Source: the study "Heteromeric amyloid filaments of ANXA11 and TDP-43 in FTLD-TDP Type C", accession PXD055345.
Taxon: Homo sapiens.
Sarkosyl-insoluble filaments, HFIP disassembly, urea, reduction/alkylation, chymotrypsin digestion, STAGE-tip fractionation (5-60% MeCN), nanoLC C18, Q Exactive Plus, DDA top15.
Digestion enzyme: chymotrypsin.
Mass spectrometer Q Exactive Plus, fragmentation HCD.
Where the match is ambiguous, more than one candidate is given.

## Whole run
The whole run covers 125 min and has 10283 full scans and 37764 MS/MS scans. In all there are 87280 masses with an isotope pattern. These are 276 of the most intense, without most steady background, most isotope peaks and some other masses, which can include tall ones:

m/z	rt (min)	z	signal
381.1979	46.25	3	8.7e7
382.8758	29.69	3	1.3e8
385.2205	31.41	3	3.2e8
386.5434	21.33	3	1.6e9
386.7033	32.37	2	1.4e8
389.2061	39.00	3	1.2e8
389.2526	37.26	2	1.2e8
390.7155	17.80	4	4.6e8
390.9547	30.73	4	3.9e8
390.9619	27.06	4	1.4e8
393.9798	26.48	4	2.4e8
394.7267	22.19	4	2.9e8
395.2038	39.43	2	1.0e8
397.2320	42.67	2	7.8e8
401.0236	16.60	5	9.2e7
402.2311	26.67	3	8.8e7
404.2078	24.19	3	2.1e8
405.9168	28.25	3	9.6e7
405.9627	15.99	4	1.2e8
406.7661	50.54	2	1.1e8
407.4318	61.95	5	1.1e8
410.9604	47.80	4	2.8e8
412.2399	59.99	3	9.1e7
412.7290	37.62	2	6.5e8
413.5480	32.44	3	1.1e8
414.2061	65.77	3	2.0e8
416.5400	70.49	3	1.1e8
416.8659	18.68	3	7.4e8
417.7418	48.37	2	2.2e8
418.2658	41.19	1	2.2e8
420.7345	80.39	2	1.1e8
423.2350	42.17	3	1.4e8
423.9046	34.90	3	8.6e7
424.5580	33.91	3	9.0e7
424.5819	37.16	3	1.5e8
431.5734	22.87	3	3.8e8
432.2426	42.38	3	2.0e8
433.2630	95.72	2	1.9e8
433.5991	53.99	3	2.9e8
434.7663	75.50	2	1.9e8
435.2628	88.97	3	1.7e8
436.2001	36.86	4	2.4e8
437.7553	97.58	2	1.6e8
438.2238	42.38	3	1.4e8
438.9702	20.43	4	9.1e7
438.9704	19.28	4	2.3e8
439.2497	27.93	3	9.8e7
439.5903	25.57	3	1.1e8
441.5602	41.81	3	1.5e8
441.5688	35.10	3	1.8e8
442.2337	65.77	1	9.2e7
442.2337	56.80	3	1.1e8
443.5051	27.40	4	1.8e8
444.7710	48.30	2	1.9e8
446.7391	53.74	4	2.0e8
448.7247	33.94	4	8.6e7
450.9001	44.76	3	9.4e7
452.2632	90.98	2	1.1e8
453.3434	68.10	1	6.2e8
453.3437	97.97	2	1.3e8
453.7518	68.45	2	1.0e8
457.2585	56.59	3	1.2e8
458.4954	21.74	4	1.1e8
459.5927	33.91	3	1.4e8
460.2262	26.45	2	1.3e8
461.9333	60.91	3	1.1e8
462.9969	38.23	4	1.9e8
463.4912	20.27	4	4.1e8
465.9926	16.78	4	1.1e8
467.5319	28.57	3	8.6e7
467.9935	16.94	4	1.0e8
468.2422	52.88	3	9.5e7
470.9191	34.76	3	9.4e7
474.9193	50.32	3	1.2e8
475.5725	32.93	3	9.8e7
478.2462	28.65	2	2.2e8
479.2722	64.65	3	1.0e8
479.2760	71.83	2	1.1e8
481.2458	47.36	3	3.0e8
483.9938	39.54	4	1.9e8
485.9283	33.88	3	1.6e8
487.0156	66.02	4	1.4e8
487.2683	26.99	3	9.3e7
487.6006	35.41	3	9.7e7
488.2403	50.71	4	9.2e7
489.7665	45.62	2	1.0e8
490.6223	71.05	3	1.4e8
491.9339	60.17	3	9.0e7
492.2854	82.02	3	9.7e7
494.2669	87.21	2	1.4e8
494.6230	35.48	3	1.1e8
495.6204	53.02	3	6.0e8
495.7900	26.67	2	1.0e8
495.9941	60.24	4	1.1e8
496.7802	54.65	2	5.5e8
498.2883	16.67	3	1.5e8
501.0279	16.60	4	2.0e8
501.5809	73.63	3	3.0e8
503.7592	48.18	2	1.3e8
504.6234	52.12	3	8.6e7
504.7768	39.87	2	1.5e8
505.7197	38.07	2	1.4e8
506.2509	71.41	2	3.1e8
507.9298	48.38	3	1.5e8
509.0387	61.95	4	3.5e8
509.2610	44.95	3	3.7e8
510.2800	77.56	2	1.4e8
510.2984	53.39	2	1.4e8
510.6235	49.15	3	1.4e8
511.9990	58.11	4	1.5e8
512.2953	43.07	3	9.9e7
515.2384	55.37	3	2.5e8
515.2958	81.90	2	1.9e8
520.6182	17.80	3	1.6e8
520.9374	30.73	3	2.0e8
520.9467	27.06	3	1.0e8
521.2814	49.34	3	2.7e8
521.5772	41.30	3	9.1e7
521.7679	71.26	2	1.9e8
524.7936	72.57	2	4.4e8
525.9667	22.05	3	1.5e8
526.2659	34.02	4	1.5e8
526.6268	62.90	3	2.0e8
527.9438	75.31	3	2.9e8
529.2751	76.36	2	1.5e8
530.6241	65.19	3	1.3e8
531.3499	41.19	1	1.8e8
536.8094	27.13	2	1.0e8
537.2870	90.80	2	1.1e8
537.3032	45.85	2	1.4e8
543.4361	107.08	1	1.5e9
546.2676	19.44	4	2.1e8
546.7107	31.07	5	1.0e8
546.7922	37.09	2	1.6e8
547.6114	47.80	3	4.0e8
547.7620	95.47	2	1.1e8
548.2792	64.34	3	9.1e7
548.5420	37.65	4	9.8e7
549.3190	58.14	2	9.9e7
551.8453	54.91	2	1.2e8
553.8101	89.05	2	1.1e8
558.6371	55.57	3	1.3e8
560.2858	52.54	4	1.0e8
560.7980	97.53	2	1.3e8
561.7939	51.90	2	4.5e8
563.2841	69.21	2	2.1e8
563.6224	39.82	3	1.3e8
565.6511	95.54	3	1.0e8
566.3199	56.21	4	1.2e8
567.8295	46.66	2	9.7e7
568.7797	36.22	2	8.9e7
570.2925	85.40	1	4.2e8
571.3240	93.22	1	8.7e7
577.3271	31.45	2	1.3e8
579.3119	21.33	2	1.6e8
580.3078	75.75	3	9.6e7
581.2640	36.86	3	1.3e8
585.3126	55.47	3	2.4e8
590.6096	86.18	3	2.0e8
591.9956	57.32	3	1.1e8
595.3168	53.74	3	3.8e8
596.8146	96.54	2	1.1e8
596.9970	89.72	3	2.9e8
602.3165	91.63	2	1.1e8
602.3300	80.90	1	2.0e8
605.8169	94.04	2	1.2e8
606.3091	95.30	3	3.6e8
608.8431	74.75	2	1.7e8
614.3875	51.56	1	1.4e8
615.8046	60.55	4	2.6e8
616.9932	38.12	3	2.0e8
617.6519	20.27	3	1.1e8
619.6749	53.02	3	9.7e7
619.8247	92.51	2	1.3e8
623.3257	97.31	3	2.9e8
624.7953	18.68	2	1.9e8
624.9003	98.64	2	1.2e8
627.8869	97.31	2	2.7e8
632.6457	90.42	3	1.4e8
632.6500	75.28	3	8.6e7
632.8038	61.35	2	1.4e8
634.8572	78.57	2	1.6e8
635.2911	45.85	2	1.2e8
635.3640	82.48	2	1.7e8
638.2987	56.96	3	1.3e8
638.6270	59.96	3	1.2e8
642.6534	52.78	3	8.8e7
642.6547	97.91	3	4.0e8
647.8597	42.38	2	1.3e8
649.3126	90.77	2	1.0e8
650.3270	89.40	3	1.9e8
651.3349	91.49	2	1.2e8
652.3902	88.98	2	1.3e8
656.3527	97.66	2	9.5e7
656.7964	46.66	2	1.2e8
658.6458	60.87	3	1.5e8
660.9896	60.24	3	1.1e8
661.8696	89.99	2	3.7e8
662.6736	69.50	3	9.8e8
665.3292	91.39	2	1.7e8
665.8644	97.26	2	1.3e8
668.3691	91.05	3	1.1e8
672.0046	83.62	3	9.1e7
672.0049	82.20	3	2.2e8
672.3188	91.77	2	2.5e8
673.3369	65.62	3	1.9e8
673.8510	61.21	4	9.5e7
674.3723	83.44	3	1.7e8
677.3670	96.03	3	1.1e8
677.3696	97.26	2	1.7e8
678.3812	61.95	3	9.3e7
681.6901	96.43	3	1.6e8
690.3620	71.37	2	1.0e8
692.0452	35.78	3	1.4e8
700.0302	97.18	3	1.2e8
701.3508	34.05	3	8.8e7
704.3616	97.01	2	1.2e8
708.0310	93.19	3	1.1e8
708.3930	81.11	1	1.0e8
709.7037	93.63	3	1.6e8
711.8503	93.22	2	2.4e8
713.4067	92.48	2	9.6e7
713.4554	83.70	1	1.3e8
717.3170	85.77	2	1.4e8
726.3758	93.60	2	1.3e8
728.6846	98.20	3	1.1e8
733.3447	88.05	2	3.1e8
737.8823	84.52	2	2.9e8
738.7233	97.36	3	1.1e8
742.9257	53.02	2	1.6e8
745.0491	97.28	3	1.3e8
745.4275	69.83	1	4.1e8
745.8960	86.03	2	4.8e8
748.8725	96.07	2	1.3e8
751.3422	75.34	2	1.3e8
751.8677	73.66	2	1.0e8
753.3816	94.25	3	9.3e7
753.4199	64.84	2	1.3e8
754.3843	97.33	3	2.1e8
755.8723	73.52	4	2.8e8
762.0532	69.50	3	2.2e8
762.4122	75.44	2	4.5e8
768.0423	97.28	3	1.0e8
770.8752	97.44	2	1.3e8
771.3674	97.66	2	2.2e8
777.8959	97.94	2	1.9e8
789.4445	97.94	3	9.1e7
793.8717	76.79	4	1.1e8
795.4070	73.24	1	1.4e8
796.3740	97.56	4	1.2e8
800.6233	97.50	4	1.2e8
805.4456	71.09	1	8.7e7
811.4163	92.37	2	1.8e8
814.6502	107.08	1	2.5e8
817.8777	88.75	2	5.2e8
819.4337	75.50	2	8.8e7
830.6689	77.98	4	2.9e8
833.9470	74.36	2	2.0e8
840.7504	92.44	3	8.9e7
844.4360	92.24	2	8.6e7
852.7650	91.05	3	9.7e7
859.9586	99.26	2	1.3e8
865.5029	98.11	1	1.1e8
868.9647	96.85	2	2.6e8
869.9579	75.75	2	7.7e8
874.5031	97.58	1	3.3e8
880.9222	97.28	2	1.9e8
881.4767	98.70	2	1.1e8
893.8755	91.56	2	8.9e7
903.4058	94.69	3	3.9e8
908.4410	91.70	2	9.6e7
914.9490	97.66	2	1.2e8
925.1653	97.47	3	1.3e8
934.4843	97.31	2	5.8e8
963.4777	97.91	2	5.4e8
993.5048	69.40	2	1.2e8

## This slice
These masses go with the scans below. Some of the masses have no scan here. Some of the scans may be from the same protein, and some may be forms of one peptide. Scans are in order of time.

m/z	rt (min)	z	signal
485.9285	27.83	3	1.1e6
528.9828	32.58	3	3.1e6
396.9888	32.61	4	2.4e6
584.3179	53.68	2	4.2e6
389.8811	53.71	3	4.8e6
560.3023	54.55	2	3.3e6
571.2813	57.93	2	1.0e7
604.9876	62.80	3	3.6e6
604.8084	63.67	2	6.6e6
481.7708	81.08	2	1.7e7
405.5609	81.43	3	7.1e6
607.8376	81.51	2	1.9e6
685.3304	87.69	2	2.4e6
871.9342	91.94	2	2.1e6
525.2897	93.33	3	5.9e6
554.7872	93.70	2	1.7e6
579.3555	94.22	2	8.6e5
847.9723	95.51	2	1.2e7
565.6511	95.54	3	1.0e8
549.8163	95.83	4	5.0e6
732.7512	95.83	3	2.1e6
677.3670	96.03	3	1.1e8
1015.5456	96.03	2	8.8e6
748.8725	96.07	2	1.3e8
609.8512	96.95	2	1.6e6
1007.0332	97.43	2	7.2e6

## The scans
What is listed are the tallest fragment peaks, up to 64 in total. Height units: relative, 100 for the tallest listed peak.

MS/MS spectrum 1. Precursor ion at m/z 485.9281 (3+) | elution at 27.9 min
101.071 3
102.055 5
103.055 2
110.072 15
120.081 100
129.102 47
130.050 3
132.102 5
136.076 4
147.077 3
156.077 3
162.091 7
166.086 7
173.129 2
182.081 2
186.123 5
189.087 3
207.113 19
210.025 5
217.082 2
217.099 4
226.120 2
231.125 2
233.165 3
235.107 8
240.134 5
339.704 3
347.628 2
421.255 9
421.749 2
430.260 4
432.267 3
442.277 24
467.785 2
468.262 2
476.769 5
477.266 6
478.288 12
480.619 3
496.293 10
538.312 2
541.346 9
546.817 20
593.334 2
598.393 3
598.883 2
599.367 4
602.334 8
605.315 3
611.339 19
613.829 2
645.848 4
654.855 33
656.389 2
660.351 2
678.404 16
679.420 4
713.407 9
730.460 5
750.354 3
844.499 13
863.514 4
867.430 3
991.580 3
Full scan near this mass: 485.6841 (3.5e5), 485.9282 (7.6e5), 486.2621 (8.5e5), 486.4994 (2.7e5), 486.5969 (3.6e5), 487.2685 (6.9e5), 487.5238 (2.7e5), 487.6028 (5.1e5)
Leading candidate: FSETGAGKHVPRAV (confident, 99%)
Labelled peaks: imm. E (102.055), imm. H (110.072), imm. F (120.081), internal-GK (186.123), internal-SE-CO (189.087), a2 (207.113), internal-SE (217.082), b2-H2O (217.099), b2 (235.107), y6^2 (339.704), y8^2 (432.267), y4 (442.277), y9^2 (467.785), y10^2 (496.293), y5 (541.346), y11^2 (546.817), y12-H2O^2 (602.334), y12^2 (611.339), y13-H2O^2 (645.848), y13^2 (654.855), y6 (678.404), y8 (863.514), y10 (991.580)

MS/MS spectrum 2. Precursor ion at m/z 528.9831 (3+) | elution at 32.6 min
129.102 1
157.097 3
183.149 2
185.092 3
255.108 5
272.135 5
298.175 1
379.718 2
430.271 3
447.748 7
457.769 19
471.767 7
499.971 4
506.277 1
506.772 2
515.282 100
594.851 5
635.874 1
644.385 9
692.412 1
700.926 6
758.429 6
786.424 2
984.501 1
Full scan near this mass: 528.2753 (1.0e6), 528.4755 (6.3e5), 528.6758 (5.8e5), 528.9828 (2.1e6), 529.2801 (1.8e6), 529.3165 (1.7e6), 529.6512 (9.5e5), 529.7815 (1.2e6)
Leading candidate: SPIVTVEPRRRKF (fairly confident, 90%)
Labelled peaks: a2 (157.097), b2 (185.092), b3 (298.175), y6^2 (430.271), y12^3 (499.971), y9^2 (594.851), y10-NH3^2 (635.874), y10^2 (644.385), y11-NH3^2 (692.412), y11^2 (700.926)

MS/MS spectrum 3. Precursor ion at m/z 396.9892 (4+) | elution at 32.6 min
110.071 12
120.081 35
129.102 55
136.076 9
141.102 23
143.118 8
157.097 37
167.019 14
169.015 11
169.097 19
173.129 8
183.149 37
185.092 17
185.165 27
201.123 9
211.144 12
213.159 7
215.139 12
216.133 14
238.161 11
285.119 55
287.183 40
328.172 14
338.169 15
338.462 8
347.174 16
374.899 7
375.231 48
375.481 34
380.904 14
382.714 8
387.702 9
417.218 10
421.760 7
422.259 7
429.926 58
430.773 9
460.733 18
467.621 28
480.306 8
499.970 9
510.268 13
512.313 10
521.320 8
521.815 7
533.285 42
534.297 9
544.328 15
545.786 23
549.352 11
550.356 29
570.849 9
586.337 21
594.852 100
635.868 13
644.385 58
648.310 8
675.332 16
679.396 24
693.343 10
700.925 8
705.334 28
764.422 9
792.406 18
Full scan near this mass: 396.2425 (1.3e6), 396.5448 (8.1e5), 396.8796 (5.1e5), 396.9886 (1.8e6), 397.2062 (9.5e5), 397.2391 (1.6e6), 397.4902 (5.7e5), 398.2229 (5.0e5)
Same neutral mass as scan 2, in a different charge state and at about the same time. Shared peaks include that scan's b2, y9^2, y10^2, y11^2 and y12^3.
Leading candidate: SPIVTVEPRRRKF (confident, 99%)
Labelled peaks: imm. F (120.081), a2 (157.097), b2 (185.092), y6^3 (287.183), y12^4 (375.231), y12^4 M+1 (375.481), y6-NH3^2 (421.760), y6-NH3^2 M+1 (422.259), y10^3 (429.926), y11^3 (467.621), y12^3 (499.970), y8^2 (544.328), y9-NH3^2 (586.337), y9^2 (594.852), y10-NH3^2 (635.868), y10^2 (644.385), y11^2 (700.925)

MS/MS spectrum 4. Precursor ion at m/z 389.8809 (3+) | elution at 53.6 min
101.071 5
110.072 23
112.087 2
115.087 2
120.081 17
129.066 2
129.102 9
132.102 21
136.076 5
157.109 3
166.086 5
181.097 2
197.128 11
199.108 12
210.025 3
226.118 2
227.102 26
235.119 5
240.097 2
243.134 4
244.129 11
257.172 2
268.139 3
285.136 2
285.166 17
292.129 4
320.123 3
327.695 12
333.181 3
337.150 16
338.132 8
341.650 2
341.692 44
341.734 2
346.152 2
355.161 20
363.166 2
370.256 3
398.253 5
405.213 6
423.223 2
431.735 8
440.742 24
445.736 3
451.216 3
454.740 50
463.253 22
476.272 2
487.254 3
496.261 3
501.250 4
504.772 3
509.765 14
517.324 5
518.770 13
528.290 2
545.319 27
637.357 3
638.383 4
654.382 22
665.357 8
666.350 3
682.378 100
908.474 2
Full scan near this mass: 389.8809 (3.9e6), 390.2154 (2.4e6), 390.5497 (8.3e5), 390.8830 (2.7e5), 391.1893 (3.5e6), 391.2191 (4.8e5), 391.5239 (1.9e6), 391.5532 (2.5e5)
Leading candidate: RQLFHPEQL (tentative, 50%) / RQIFHPEQL (tentative, 50%)
Leucine and isoleucine cannot be told apart here.
Labelled peaks (best match): imm. Q (101.071), imm. H (110.072), imm. R-NH3 (112.087), imm. F (120.081), y1 (132.102), internal-PE-CO (199.108), internal-PE (227.102), internal-HP (235.119), y2-NH3 (243.134), a2 (257.172), b2-NH3 (268.139), internal-FH (285.136), b2 (285.166), b5-NH3^2 (333.181), internal-PEQ-H2O (337.150), b5^2 (341.692), internal-PEQ (355.161), a3 (370.256), b3 (398.253), b7-H2O^2 (445.736), b7^2 (454.740), b8-H2O^2 (509.765), a4 (517.324), b8^2 (518.770), b4-NH3 (528.290), b4 (545.319), a5 (654.382), b5-NH3 (665.357), b5 (682.378), b7 (908.474)

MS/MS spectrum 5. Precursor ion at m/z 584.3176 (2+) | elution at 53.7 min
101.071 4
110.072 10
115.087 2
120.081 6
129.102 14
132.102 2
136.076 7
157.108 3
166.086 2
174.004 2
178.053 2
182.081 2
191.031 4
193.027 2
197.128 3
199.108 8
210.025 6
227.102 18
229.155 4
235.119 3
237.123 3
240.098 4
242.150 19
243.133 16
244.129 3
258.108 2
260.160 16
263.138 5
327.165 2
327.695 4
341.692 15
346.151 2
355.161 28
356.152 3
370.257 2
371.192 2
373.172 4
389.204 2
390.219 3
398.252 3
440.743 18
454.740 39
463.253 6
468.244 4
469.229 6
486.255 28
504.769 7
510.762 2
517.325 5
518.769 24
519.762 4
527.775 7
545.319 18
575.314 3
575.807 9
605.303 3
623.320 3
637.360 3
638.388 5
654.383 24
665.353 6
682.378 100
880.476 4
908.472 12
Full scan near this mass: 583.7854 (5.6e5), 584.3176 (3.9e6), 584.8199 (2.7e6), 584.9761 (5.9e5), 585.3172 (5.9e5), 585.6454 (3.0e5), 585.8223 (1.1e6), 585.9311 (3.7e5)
Leading candidate: RQLFHPEQL (tentative, 50%) / RQIFHPEQL (tentative, 50%)
Leucine and isoleucine cannot be told apart here.
Labelled peaks (best match): imm. Q (101.071), imm. H (110.072), imm. F (120.081), y1 (132.102), internal-PE-CO (199.108), internal-PE (227.102), internal-HP (235.119), internal-EQ-H2O (240.098), y2-H2O (242.150), y2-NH3 (243.133), internal-EQ (258.108), y2 (260.160), b5^2 (341.692), internal-PEQ (355.161), a3 (370.257), y3-H2O (371.192), y3 (389.204), b6^2 (390.219), b3 (398.252), b7^2 (454.740), y4-H2O (468.244), y4-NH3 (469.229), y4 (486.255), a4 (517.325), b8^2 (518.769), b4 (545.319), prec-H2O^2 (575.314), prec-NH3^2 (575.807), y5-H2O (605.303), y5 (623.320), a5 (654.383), b5-NH3 (665.353), b5 (682.378), a7 (880.476), b7 (908.472)

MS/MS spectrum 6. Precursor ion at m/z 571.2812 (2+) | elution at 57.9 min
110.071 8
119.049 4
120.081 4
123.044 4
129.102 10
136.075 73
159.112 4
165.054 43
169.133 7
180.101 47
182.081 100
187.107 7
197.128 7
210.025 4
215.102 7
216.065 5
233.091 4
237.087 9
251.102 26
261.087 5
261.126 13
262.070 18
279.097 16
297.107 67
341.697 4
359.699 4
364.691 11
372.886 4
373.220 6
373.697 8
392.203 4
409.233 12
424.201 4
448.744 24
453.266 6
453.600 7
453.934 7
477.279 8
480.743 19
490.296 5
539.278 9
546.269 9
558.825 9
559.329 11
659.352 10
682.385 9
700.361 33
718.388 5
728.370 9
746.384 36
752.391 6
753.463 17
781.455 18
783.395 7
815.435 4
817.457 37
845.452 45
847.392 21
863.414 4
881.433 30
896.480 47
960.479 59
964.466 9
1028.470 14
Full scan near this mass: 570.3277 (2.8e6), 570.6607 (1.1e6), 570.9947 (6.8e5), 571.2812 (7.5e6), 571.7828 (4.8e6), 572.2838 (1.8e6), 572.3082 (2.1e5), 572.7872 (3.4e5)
Leading candidate: LM[+15.9949]ERLSVDY (confident, 99%)
Labelled peaks: imm. Y (136.075), internal-SV-CO (159.112), y1 (182.081), internal-SV (187.107), b2-CH4SO (197.128), internal-VD (215.102), b2 (261.126), y2-H2O (279.097), y2 (297.107), b6-H2O^2 (364.691), b6^2 (373.697), b8^2 (480.743), prec-CH4SO^2 (539.278), b4 (546.269), b5 (659.352), b6-CH4SO (682.385), a6 (718.388), b6-H2O (728.370), b6 (746.384), y6 (752.391), b7-CH4SO (781.455), a7 (817.457), b7 (845.452), y7-H2O (863.414), y7 (881.433), b8-CH4SO (896.480), b8 (960.479), y8-CH4SO (964.466), y8 (1028.470)

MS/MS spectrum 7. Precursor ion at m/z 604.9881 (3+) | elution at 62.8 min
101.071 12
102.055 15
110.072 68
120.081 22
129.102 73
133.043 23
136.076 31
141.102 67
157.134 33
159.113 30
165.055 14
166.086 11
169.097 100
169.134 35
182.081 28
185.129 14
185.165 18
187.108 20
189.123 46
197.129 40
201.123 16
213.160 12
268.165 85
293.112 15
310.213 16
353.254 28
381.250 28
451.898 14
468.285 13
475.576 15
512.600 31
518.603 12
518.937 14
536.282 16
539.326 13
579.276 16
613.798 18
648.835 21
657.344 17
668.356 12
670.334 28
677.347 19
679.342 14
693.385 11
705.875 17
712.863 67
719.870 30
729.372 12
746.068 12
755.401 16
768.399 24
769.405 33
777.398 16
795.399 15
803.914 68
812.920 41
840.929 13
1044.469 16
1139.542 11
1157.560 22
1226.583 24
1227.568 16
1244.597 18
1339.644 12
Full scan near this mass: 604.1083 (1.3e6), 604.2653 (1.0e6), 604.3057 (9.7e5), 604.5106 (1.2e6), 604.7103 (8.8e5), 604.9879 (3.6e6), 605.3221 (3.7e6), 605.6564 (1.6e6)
Leading candidate: APVISAEKAYHEQLSVA (confident, 99%)
Labelled peaks: imm. Q (101.071), imm. E (102.055), imm. H (110.072), imm. Y (136.076), a2 (141.102), internal-SV-CO (159.113), b2 (169.097), internal-PV-CO (169.134), internal-VI-CO (185.165), internal-SV (187.108), y2 (189.123), internal-PV (197.129), internal-IS (201.123), internal-VI (213.160), b3 (268.165), internal-PVI (310.213), a4 (353.254), b4 (381.250), b5 (468.285), b12^2 (648.835), b7 (668.356), b13^2 (712.863), b14^2 (769.405), b15-H2O^2 (803.914), b15^2 (812.920)

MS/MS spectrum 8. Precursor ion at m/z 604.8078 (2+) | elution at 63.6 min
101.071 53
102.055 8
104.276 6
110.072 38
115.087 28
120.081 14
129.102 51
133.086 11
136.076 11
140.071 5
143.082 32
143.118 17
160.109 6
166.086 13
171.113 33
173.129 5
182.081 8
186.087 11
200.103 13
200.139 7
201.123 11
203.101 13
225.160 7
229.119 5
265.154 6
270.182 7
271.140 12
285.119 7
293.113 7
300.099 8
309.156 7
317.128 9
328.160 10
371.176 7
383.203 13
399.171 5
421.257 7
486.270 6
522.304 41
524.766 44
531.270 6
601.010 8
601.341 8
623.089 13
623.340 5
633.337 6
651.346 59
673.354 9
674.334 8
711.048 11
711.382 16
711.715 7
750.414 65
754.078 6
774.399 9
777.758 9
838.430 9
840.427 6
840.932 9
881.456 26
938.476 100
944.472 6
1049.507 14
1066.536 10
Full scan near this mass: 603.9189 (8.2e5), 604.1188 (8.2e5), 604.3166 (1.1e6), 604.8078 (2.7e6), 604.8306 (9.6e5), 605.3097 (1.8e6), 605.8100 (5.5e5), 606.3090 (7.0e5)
Leading candidate: AAQGMVETRVF (confident, 99%)
Labelled peaks: imm. Q (101.071), imm. E (102.055), a2 (115.087), imm. F (120.081), b2 (143.082), y1 (166.086), internal-QG (186.087), internal-AQ (200.103), internal-VE-CO (201.123), internal-VE (229.119), y2 (265.154), b3 (271.140), internal-QGM (317.128), b4 (328.160), y3 (421.257), internal-VETR (486.270), y4 (522.304), y9-H2O^2 (524.766), y5-H2O (633.337), y5 (651.346), y6 (750.414), y7 (881.456), y8 (938.476), y9-NH3 (1049.507), y9 (1066.536)

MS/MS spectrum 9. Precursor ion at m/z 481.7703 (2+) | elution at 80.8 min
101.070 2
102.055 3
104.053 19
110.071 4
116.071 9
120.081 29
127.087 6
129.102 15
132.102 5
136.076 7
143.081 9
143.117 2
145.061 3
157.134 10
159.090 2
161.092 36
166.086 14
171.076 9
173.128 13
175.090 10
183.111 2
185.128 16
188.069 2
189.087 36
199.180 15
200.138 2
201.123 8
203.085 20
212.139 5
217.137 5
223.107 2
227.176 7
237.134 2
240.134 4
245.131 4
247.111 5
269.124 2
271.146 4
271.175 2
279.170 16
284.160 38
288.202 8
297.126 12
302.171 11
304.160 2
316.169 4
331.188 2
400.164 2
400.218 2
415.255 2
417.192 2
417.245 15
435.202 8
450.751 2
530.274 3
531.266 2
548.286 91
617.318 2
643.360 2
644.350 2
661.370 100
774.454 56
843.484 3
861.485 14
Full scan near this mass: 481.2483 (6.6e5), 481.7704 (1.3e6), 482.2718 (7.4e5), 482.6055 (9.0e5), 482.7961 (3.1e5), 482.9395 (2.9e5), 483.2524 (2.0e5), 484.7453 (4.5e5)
Leading candidate: TSLLMERL (confident, 99%)
Labelled peaks: imm. E (102.055), imm. M (104.053), y1 (132.102), a2 (161.092), b2-H2O (171.076), internal-SL-CO (173.128), internal-SL-H2O (183.111), b2 (189.087), internal-LL-CO (199.180), internal-SL (201.123), internal-LM-CO (217.137), internal-LL (227.176), internal-LM (245.131), y2-NH3 (271.175), b3-H2O (284.160), y2 (288.202), b3 (302.171), y5^2 (331.188), y3-NH3 (400.218), b4 (415.255), internal-MER (417.192), y3 (417.245), y4-H2O (530.274), y4 (548.286), y5-H2O (643.360), y5 (661.370), y6 (774.454), y7 (861.485)

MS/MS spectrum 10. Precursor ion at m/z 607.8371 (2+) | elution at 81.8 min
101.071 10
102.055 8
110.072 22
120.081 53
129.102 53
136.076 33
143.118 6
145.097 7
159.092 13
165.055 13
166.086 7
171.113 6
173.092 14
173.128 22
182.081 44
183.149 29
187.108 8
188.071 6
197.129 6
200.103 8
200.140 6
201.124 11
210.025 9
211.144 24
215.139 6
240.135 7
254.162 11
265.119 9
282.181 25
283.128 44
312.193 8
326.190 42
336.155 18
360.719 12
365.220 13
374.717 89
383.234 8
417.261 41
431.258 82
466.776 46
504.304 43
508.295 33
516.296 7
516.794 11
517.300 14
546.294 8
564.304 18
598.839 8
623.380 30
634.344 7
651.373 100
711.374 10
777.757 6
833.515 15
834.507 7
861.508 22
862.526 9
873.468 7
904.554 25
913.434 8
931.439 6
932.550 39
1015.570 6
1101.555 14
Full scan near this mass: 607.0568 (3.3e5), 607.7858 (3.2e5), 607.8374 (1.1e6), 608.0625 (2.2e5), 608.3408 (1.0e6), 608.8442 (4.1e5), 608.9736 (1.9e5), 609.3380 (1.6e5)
Leading candidate: PRIHFPLATY (confident, 99%)
Labelled peaks: imm. H (110.072), imm. F (120.081), imm. Y (136.076), internal-AT-CO (145.097), internal-AT (173.092), y1 (182.081), internal-PL-CO (183.149), internal-PL (211.144), b2 (254.162), y2-H2O (265.119), internal-PLA (282.181), y2 (283.128), b5^2 (326.190), y3-H2O (336.155), b6^2 (374.717), b7^2 (431.258), b8^2 (466.776), b4 (504.304), b9-H2O^2 (508.295), b9^2 (517.300), y5-H2O (546.294), y5 (564.304), a5 (623.380), b5-NH3 (634.344), b5 (651.373), y6 (711.374), a7 (833.515), b7 (861.508), a8 (904.554), b8 (932.550)

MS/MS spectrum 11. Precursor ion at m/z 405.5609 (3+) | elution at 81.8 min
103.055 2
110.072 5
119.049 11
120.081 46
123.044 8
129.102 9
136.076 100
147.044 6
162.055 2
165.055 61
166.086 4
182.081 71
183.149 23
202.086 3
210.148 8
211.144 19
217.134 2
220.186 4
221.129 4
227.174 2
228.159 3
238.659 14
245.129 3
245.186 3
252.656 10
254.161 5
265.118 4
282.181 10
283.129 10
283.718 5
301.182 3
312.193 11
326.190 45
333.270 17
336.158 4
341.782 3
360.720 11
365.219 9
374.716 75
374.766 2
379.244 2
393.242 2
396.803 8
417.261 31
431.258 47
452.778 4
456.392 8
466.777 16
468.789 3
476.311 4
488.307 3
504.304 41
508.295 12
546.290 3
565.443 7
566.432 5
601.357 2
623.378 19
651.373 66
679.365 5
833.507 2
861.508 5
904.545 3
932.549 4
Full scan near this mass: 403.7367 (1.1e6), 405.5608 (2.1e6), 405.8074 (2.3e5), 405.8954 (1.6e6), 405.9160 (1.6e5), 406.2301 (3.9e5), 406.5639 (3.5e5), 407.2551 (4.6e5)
Same neutral mass as scan 10, in a different charge state and at about the same time. Recurring here: scan 10's b5^2, b6^2, b7, b7^2, b8, b8^2, y1 and y2.
Leading candidate: PRIHFPLATY (confident, 99%)
Labelled peaks: imm. H (110.072), imm. F (120.081), imm. Y (136.076), y1 (182.081), internal-PL-CO (183.149), internal-PL (211.144), internal-FP-CO (217.134), internal-FP (245.129), b4^2 (252.656), b2 (254.161), y2-H2O (265.118), internal-PLA (282.181), y2 (283.129), b5^2 (326.190), y3-H2O (336.158), b6^2 (374.716), b7^2 (431.258), b8^2 (466.777), a4 (476.311), b4 (504.304), b9-H2O^2 (508.295), y5-H2O (546.290), a5 (623.378), b5 (651.373), b7 (861.508), b8 (932.549)

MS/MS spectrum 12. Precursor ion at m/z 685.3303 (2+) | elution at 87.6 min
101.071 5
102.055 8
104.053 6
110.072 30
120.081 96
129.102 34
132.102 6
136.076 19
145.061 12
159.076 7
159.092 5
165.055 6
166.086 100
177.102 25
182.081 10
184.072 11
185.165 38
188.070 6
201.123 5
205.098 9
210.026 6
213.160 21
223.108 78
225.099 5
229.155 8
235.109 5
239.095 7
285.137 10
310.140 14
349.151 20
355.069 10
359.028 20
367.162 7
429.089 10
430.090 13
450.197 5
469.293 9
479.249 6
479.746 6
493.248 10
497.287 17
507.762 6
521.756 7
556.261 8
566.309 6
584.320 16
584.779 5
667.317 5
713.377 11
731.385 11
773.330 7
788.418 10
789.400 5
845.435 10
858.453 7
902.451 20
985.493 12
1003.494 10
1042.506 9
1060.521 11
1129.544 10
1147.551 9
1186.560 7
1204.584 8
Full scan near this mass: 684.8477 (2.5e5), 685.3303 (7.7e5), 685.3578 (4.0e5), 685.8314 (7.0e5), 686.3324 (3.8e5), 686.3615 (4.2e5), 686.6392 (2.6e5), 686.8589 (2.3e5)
Leading candidate: LVFHSFGGGTGSGF (confident, 99%)
Labelled peaks: imm. H (110.072), imm. F (120.081), internal-GS (145.061), internal-GT (159.076), y1 (166.086), a2 (185.165), y2-H2O (205.098), b2 (213.160), y2 (223.108), internal-HS (225.099), internal-SF (235.109), internal-FH (285.137), y3 (310.140), y4-H2O (349.151), y4 (367.162), y5-H2O (450.197), a4 (469.293), b10-H2O^2 (493.248), b4 (497.287), b11-H2O^2 (521.756), b5-H2O (566.309), b5 (584.320), b6-H2O (713.377), b6 (731.385), b8 (845.435), b9 (902.451), b10-H2O (985.493), b10 (1003.494), b11-H2O (1042.506), b11 (1060.521), b12-H2O (1129.544), b12 (1147.551), b13-H2O (1186.560), b13 (1204.584)

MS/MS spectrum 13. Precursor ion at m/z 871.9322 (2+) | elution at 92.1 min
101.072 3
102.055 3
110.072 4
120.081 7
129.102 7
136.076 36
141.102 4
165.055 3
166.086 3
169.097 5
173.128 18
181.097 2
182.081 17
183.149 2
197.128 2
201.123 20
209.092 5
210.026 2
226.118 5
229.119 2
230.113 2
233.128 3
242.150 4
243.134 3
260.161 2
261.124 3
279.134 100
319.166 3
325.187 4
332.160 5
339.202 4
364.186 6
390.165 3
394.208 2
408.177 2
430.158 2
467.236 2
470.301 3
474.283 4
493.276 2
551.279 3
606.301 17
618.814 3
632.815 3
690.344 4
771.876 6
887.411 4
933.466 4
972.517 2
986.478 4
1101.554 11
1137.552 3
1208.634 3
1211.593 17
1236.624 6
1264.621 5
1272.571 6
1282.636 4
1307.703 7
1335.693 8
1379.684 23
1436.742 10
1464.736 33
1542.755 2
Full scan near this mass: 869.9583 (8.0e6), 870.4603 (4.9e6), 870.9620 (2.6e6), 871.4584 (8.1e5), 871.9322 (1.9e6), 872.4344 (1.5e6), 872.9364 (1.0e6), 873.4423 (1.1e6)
Leading candidate: not identified

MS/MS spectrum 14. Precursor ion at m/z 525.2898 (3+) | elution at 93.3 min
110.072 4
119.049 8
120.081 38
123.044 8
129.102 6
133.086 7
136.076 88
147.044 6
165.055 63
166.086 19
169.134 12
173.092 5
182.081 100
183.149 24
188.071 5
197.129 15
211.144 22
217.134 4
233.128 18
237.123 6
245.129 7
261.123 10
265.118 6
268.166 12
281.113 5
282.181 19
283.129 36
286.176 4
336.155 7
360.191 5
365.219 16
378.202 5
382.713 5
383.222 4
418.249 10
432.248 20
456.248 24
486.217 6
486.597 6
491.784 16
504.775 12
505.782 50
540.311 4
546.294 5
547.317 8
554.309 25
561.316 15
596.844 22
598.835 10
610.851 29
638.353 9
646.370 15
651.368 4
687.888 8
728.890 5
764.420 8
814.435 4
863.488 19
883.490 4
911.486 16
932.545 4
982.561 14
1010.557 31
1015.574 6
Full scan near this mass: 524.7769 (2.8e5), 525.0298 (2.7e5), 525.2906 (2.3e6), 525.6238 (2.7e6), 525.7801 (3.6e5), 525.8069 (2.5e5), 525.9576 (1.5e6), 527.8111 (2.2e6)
Against scan 11, this peptide measures about 359.19 Da heavier. Recurring here: scan 11's y1 and y2. Moved by the same mass, divided by the ion's charge: scan 11's b4 to 863.488 (b7 here), b4^2 to 432.248 (b7^2 here), b5 to 1010.557 (b8 here), b5^2 to 505.782 (b8^2 here), b6^2 to 554.309 (b9^2 here).
Leading candidate: VPYPRIHFPLATY (confident, 99%)
Labelled peaks: imm. H (110.072), imm. F (120.081), imm. Y (136.076), a2 (169.134), internal-AT (173.092), y1 (182.081), internal-PL-CO (183.149), b2 (197.129), internal-PL (211.144), internal-FP-CO (217.134), internal-PY-CO (233.128), internal-FP (245.129), internal-PY (261.123), y2-H2O (265.118), internal-LAT-H2O (268.166), internal-PLA (282.181), y2 (283.129), internal-LAT (286.176), y3-H2O (336.155), b3 (360.191), b7^2 (432.248), b8^2 (505.782), y5-H2O (546.294), b9^2 (554.309), y10-H2O^2 (598.835), b10^2 (610.851), b11^2 (646.370), internal-PRIHF (651.368), b12-H2O^2 (687.888), y12-H2O^2 (728.890), internal-PYPRIH (764.420), b7 (863.488), a8 (982.561), b8 (1010.557)

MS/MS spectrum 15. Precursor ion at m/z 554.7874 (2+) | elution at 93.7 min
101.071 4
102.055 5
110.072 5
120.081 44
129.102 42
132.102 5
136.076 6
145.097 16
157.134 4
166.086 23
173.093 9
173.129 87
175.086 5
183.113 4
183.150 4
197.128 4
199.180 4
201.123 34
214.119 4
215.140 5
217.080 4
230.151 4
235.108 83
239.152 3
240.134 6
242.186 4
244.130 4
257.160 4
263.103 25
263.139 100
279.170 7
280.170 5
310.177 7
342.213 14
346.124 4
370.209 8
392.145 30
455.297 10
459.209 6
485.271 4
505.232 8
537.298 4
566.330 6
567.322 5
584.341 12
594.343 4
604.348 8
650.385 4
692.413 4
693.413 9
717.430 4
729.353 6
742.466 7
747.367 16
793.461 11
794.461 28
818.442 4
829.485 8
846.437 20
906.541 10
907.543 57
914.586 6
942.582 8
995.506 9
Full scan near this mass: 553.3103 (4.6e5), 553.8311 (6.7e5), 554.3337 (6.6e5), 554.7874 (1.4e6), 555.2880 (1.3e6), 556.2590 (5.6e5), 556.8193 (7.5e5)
Leading candidate: DFEIKNVPF (confident, 99%)
Labelled peaks: imm. E (102.055), imm. F (120.081), y1 (166.086), internal-VP (197.128), internal-NV (214.119), a2 (235.108), internal-IK (242.186), b2 (263.103), y2 (263.139), internal-KNV (342.213), b3 (392.145), internal-IKNV (455.297), internal-EIKN (485.271), b4 (505.232), y5 (604.348), y6 (717.430), b6-H2O (729.353), b6 (747.367), a7 (818.442), b7 (846.437)

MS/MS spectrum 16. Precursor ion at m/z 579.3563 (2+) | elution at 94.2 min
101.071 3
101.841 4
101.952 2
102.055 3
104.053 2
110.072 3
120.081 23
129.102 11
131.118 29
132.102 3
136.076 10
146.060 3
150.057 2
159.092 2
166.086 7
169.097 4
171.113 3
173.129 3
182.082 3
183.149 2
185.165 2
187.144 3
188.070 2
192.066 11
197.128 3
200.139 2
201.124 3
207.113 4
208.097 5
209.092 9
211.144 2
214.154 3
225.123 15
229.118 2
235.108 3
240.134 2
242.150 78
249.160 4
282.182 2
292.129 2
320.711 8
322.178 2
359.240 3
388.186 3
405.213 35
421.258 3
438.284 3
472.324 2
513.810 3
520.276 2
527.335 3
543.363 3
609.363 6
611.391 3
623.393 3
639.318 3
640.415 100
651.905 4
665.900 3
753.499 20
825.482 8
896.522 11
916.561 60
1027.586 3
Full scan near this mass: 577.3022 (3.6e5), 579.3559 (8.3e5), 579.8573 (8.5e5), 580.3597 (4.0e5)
Leading candidate: LQYLPAIRAL (confident, 99%)
Labelled peaks: imm. Q (101.071), y1 (132.102), imm. Y (136.076), internal-PA (169.097), internal-LP-CO (183.149), internal-LP (211.144), a2 (214.154), b2-NH3 (225.123), b2 (242.150), internal-LPA (282.182), internal-QY (292.129), y6^2 (320.711), y3 (359.240), b3-NH3 (388.186), b3 (405.213), internal-PAIR (438.284), y4 (472.324), b9^2 (513.810), y5 (543.363), y6-NH3 (623.393), y6 (640.415), y7 (753.499), y8 (916.561), y9-NH3 (1027.586)

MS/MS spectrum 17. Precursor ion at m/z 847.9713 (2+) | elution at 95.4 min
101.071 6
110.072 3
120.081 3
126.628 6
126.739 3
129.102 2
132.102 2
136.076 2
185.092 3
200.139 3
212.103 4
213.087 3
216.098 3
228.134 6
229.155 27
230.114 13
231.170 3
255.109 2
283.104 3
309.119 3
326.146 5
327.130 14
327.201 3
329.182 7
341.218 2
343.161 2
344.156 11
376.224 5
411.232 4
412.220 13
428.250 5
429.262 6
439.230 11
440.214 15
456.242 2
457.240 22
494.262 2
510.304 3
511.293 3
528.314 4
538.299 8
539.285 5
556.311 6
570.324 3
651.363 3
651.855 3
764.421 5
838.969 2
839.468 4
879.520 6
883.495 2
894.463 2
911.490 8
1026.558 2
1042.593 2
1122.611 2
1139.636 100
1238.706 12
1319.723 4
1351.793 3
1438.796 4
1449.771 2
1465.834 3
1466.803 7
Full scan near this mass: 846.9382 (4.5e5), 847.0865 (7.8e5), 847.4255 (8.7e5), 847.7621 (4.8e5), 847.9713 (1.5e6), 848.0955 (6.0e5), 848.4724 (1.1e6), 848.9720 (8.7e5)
Leading candidate: QTNLVPYPRIHFPL (confident, 99%)
Labelled peaks: a1 (101.071), imm. H (110.072), imm. F (120.081), y1 (132.102), imm. Y (136.076), internal-NL-CO (200.139), b2-H2O (212.103), b2-NH3 (213.087), internal-TN (216.098), internal-NL (228.134), y2 (229.155), b2 (230.114), b3-H2O (326.146), b3-NH3 (327.130), internal-NLV (327.201), internal-TNL (329.182), b3 (344.156), y3 (376.224), internal-TNLV (428.250), b4-H2O (439.230), b4-NH3 (440.214), b4 (457.240), a5 (528.314), b5-H2O (538.299), b5-NH3 (539.285), b5 (556.311), y9^2 (570.324), b11-H2O^2 (651.363), b11-NH3^2 (651.855), internal-PYPRIH (764.421), prec-H2O^2 (838.969), prec-NH3^2 (839.468), y7 (879.520), y8 (1042.593), y9-NH3 (1122.611), y9 (1139.636), y10 (1238.706), b11 (1319.723), y11 (1351.793), a12 (1438.796), b12-NH3 (1449.771), y12 (1465.834), b12 (1466.803)

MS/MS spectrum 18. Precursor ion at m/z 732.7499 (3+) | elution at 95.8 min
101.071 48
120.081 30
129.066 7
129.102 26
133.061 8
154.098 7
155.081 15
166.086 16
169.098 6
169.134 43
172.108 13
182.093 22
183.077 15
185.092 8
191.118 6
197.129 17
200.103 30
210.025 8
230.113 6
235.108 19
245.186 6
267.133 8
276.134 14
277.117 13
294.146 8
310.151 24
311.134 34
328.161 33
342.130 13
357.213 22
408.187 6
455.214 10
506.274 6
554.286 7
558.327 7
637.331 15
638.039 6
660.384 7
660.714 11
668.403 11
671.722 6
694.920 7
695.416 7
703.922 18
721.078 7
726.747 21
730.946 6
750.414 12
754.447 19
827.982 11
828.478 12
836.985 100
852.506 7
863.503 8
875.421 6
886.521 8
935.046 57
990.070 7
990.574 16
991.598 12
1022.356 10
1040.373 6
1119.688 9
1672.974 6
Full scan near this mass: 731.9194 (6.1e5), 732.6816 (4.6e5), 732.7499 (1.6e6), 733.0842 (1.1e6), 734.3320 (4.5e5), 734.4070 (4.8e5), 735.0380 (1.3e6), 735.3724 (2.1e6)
Leading candidate: QAQPVPDEIVKKILGNKATF (confident, 99%)
Labelled peaks: a1 (101.071), imm. F (120.081), y1 (166.086), internal-PV-CO (169.134), a2 (172.108), b2-H2O (182.093), b2-NH3 (183.077), internal-PV (197.129), b2 (200.103), y2 (267.133), b3-H2O (310.151), b3-NH3 (311.134), b3 (328.161), internal-PDE (342.130), b4-NH3 (408.187), internal-PDEI (455.214), b5-H2O (506.274), y6 (637.331), prec-H2O^3 (726.747), y13^2 (730.946), y7 (750.414), y15-H2O^2 (827.982), y15-NH3^2 (828.478), y15^2 (836.985), y8 (863.503), y16^2 (886.521), y17^2 (935.046), y18-H2O^2 (990.070), y9 (991.598), y10 (1119.688), y15 (1672.974)

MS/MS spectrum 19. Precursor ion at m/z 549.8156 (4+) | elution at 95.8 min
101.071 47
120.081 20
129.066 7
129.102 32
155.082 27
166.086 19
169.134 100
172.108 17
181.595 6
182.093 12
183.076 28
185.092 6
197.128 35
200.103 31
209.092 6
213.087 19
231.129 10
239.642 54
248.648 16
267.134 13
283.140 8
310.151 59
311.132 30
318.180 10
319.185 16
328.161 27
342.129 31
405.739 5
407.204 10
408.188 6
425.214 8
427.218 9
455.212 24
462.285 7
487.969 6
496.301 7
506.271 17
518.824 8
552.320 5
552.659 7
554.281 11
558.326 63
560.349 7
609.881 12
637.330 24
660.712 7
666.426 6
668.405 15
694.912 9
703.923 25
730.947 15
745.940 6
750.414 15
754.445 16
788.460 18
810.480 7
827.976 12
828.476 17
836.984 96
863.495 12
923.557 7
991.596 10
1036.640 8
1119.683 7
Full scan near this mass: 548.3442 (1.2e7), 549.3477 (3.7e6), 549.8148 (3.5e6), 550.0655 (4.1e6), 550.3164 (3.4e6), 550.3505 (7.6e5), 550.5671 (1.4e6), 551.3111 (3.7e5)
The same neutral mass as scan 18, at another charge and at about the same time. The peaks in common include that scan's y2, y6, y7, y8, y9, y10, y13^2 and y15^2.
Leading candidate: QAQPVPDEIVKKILGNKATF (confident, 99%)
Labelled peaks: a1 (101.071), imm. F (120.081), y1 (166.086), internal-PV-CO (169.134), a2 (172.108), b2-H2O (182.093), b2-NH3 (183.076), internal-PD-CO (185.092), internal-PV (197.128), b2 (200.103), internal-PD (213.087), y2 (267.134), b3-H2O (310.151), b3-NH3 (311.132), b3 (328.161), internal-PDE (342.129), b4-H2O (407.204), b4-NH3 (408.188), b4 (425.214), internal-PDEI (455.212), y9^2 (496.301), b5-H2O (506.271), internal-PDEIV (554.281), y15^3 (558.326), y10^2 (560.349), y11^2 (609.881), y6 (637.330), y12^2 (666.426), y13^2 (730.947), y7 (750.414), y14^2 (788.460), y15-H2O^2 (827.976), y15-NH3^2 (828.476), y15^2 (836.984), y8 (863.495), y9 (991.596), y10 (1119.683)

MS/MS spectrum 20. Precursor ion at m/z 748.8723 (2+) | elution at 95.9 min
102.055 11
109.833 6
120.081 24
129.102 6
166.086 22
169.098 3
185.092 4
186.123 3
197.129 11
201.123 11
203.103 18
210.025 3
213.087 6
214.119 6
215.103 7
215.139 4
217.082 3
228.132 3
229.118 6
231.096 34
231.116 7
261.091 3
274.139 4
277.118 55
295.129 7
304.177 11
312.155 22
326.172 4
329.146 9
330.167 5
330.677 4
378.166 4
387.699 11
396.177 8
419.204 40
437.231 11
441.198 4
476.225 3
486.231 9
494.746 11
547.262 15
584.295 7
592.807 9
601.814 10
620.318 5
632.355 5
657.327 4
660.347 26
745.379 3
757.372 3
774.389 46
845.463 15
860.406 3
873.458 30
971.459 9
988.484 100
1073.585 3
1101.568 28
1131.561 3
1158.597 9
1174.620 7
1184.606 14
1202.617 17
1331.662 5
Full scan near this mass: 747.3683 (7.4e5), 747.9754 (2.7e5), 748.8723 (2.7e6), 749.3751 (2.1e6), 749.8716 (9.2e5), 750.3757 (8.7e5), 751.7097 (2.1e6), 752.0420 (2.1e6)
Leading candidate: RFDGALNVDLTEF (confident, 99%)
Labelled peaks: imm. E (102.055), imm. F (120.081), y1 (166.086), internal-NV-CO (186.123), internal-LT-H2O (197.129), internal-DL-CO (201.123), internal-TE-CO (203.103), internal-TE-H2O (213.087), internal-NV (214.119), internal-VD (215.103), internal-LT (215.139), internal-LN (228.132), internal-DL (229.118), internal-TE (231.096), y2-H2O (277.118), y2 (295.129), b2 (304.177), internal-DLT-H2O (312.155), internal-NVD (329.146), internal-DLT (330.167), b6^2 (330.677), y3-H2O (378.166), b7^2 (387.699), y3 (396.177), b3 (419.204), b8^2 (437.231), b4 (476.225), b9-NH3^2 (486.231), b9^2 (494.746), b5 (547.262), b11-H2O^2 (592.807), b11^2 (601.814), a6 (632.355), b12-H2O^2 (657.327), b6 (660.347), b7 (774.389), a8 (845.463), b8 (873.458), b9-NH3 (971.459), b9 (988.484), b10 (1101.568), a11 (1174.620), b11-H2O (1184.606), b11 (1202.617), b12 (1331.662)

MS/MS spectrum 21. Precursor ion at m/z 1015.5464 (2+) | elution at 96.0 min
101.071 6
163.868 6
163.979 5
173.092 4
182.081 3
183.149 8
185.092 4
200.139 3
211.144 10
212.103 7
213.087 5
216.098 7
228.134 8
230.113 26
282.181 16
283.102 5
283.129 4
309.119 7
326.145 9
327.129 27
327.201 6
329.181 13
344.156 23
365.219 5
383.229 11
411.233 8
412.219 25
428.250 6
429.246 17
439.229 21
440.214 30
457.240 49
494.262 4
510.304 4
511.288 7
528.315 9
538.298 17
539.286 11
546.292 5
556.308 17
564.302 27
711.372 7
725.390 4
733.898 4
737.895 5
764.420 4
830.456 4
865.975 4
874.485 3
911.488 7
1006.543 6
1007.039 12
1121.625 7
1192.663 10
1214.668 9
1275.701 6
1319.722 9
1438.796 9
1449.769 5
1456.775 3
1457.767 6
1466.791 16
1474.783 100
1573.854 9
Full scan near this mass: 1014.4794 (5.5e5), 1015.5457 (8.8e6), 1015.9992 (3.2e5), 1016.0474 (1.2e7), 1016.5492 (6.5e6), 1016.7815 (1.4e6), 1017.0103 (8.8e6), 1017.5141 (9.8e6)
Relative to scan 17, the neutral mass is about 335.15 Da heavier. The peaks in common include that scan's b2, b3, b4, b5, b11 and b12. Shifted by that mass, divided by the ion's charge: scan 17's y2 to 564.302 (y5 here), y3 to 711.372 (y6 here), y7 to 1214.668 (y10 here), y9 to 1474.783 (y12 here), y9^2 to 737.895 (y12^2 here).
Leading candidate: QTNLVPYPRIHFPLATY (confident, 99%)
Labelled peaks: a1 (101.071), internal-AT (173.092), y1 (182.081), internal-PL-CO (183.149), internal-NL-CO (200.139), internal-PL (211.144), b2-H2O (212.103), b2-NH3 (213.087), internal-TN (216.098), internal-NL (228.134), b2 (230.113), internal-PLA (282.181), y2 (283.129), b3-H2O (326.145), b3-NH3 (327.129), internal-NLV (327.201), internal-TNL (329.181), b3 (344.156), internal-PLAT (383.229), internal-TNLV (428.250), a4 (429.246), b4-H2O (439.229), b4-NH3 (440.214), b4 (457.240), a5 (528.315), b5-H2O (538.298), b5-NH3 (539.286), y5-H2O (546.292), b5 (556.308), y5 (564.302), y6 (711.372), b12-NH3^2 (725.390), b12^2 (733.898), y12^2 (737.895), internal-PYPRIH (764.420), b14-NH3^2 (830.456), b15-NH3^2 (865.975), b15^2 (874.485), prec-H2O^2 (1006.543), prec-NH3^2 (1007.039), y10 (1214.668), b11 (1319.722), a12 (1438.796), b12-NH3 (1449.769), y12-H2O (1456.775), y12-NH3 (1457.767), b12 (1466.791), y12 (1474.783), y13 (1573.854)

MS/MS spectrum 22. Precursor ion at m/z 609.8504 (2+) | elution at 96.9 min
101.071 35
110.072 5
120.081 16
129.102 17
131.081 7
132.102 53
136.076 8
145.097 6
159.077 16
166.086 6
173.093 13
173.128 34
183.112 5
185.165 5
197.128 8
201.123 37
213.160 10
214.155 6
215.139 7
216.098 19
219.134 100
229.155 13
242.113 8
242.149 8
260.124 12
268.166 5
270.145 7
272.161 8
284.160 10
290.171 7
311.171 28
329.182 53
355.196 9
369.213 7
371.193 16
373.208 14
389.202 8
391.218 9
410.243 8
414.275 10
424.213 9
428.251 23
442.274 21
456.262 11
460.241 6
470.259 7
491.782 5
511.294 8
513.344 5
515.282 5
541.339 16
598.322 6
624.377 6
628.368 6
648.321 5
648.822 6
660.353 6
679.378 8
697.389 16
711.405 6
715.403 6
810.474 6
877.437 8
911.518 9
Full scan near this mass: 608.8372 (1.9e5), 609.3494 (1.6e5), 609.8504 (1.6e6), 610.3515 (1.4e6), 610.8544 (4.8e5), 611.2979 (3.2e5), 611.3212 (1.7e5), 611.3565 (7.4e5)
Leading candidate: ISQIVSSITASL (confident, 99%)
Labelled peaks: imm. Q (101.071), internal-AS-CO (131.081), y1 (132.102), internal-TA-CO (145.097), internal-AS (159.077), internal-TA (173.093), a2 (173.128), b2-H2O (183.112), internal-IV-CO (185.165), internal-IT-H2O (197.128), b2 (201.123), internal-IV (213.160), internal-QI-CO (214.155), internal-IT (215.139), internal-SQ (216.098), y2 (219.134), internal-TAS-H2O (242.113), internal-QI (242.149), internal-TAS (260.124), y3-H2O (272.161), y3 (290.171), b3-H2O (311.171), b3 (329.182), y4-H2O (373.208), internal-SSIT (389.202), y4 (391.218), internal-SQIV (428.251), a5 (513.344), b5 (541.339), b6 (628.368), y7-H2O (660.353), b7-H2O (697.389), b7 (715.403), b8-H2O (810.474), b9-H2O (911.518)

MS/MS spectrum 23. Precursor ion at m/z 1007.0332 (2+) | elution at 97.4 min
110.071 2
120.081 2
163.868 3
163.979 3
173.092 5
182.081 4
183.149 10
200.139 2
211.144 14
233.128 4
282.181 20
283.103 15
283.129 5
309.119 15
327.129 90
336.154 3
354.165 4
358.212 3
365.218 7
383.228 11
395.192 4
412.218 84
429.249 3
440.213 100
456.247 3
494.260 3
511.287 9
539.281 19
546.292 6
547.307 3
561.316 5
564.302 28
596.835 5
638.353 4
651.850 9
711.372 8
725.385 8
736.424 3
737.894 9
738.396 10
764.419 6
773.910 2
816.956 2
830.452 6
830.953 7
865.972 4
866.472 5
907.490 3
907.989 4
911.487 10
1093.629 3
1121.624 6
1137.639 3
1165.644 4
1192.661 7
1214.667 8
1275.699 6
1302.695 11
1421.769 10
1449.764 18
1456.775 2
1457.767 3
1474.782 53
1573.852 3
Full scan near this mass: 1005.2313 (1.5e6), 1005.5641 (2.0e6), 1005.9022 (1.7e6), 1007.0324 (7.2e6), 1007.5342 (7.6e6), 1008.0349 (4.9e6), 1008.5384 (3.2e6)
Against scan 21, this peptide measures about 17.03 Da lighter. Shared peaks include that scan's y1, y2, y5, y6, y10, y12, y12^2 and y13. Shifted by that mass: scan 21's b3 to 327.129, b4 to 440.213, b5 to 539.281, b11 to 1302.695, b12 to 1449.764.
Leading candidate: [-17.0265]-QTNLVPYPRIHFPLATY (confident, 99%)
Labelled peaks: imm. H (110.071), imm. F (120.081), internal-AT (173.092), y1 (182.081), internal-PL-CO (183.149), internal-PL (211.144), internal-PLA (282.181), y2 (283.129), b3-H2O (309.119), b3 (327.129), y3-H2O (336.154), y3 (354.165), internal-FPL (358.212), internal-PLAT (383.228), a4 (412.218), internal-FPLA (429.249), b4 (440.213), a5 (511.287), b5 (539.281), y5-H2O (546.292), y5 (564.302), b11^2 (651.850), y6 (711.372), b12^2 (725.385), y12^2 (737.894), y12^2 M+1 (738.396), internal-PYPRIH (764.419), b13^2 (773.910), b14^2 (830.452), b14^2 M+1 (830.953), b15^2 (865.972), b15^2 M+1 (866.472), b16-H2O^2 (907.490), b16-NH3^2 (907.989), a10 (1137.639), b10 (1165.644), y10 (1214.667), b11 (1302.695), a12 (1421.769), b12 (1449.764), y12-H2O (1456.775), y12-NH3 (1457.767), y12 (1474.782), y13 (1573.852)

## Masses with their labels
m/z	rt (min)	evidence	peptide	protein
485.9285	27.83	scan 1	FSETGAGKHVPRAV	TUBA1B (or a close relative)
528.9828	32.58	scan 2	SPIVTVEPRRRKF	ANK3 (or a close relative)
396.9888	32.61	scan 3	SPIVTVEPRRRKF	ANK3 (or a close relative)
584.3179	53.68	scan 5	RQLFHPEQL (I or L uncertain)	TUBA1B (or a close relative)
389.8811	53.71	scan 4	RQLFHPEQL (I or L uncertain)	TUBA1B (or a close relative)
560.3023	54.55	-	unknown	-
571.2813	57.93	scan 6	LM[+15.9949]ERLSVDY	TUBA1B (or a close relative)
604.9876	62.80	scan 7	APVISAEKAYHEQLSVA	TUBA1B (or a close relative)
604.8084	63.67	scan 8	AAQGMVETRVF	GNA13
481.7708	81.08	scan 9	TSLLMERL	TUBA1B (or a close relative)
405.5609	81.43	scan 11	PRIHFPLATY	TUBA1B (or a close relative)
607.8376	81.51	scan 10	PRIHFPLATY	TUBA1B (or a close relative)
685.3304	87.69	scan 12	LVFHSFGGGTGSGF	TUBA1B (or a close relative)
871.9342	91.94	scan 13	unknown	-
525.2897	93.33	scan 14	VPYPRIHFPLATY	TUBA1B (or a close relative)
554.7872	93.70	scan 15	DFEIKNVPF	GNA13
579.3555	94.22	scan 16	LQYLPAIRAL	GNA13
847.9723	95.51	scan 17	QTNLVPYPRIHFPL	TUBA1B (or a close relative)
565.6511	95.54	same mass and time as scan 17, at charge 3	QTNLVPYPRIHFPL	TUBA1B (or a close relative)
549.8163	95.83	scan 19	QAQPVPDEIVKKILGNKATF	ANK3
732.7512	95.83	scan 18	QAQPVPDEIVKKILGNKATF	ANK3
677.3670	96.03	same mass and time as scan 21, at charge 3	QTNLVPYPRIHFPLATY	TUBA1B (or a close relative)
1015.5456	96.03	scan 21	QTNLVPYPRIHFPLATY	TUBA1B (or a close relative)
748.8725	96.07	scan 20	RFDGALNVDLTEF	TUBA1B (or a close relative)
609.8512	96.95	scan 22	ISQIVSSITASL	TUBA1B (or a close relative)
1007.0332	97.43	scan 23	[-17.0265]-QTNLVPYPRIHFPLATY	TUBA1B (or a close relative)

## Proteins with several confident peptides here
- Scans 1, 4, 5, 6, 7, 9, 10, 11, 12, 14, 17, 20, 21, 22 and 23: 12 peptides of Tubulin alpha-1B chain (TUBA1B, P68363). These scans cover residues 53-66, 84-92, 136-161 and 231-289 of its 451 residues. Each could also come from a close relative.
- Scans 2, 3, 18 and 19: 2 peptides of Ankyrin-3 (ANK3, Q12955). These scans cover residues 1180-1212 of its 4377 residues. 1 of the peptides could also come from a close relative.
- Scans 8, 15 and 16: 3 peptides of Guanine nucleotide-binding protein subunit alpha-13 (GNA13, Q14344). These scans cover residues 132-152 and 210-218 of its 377 residues.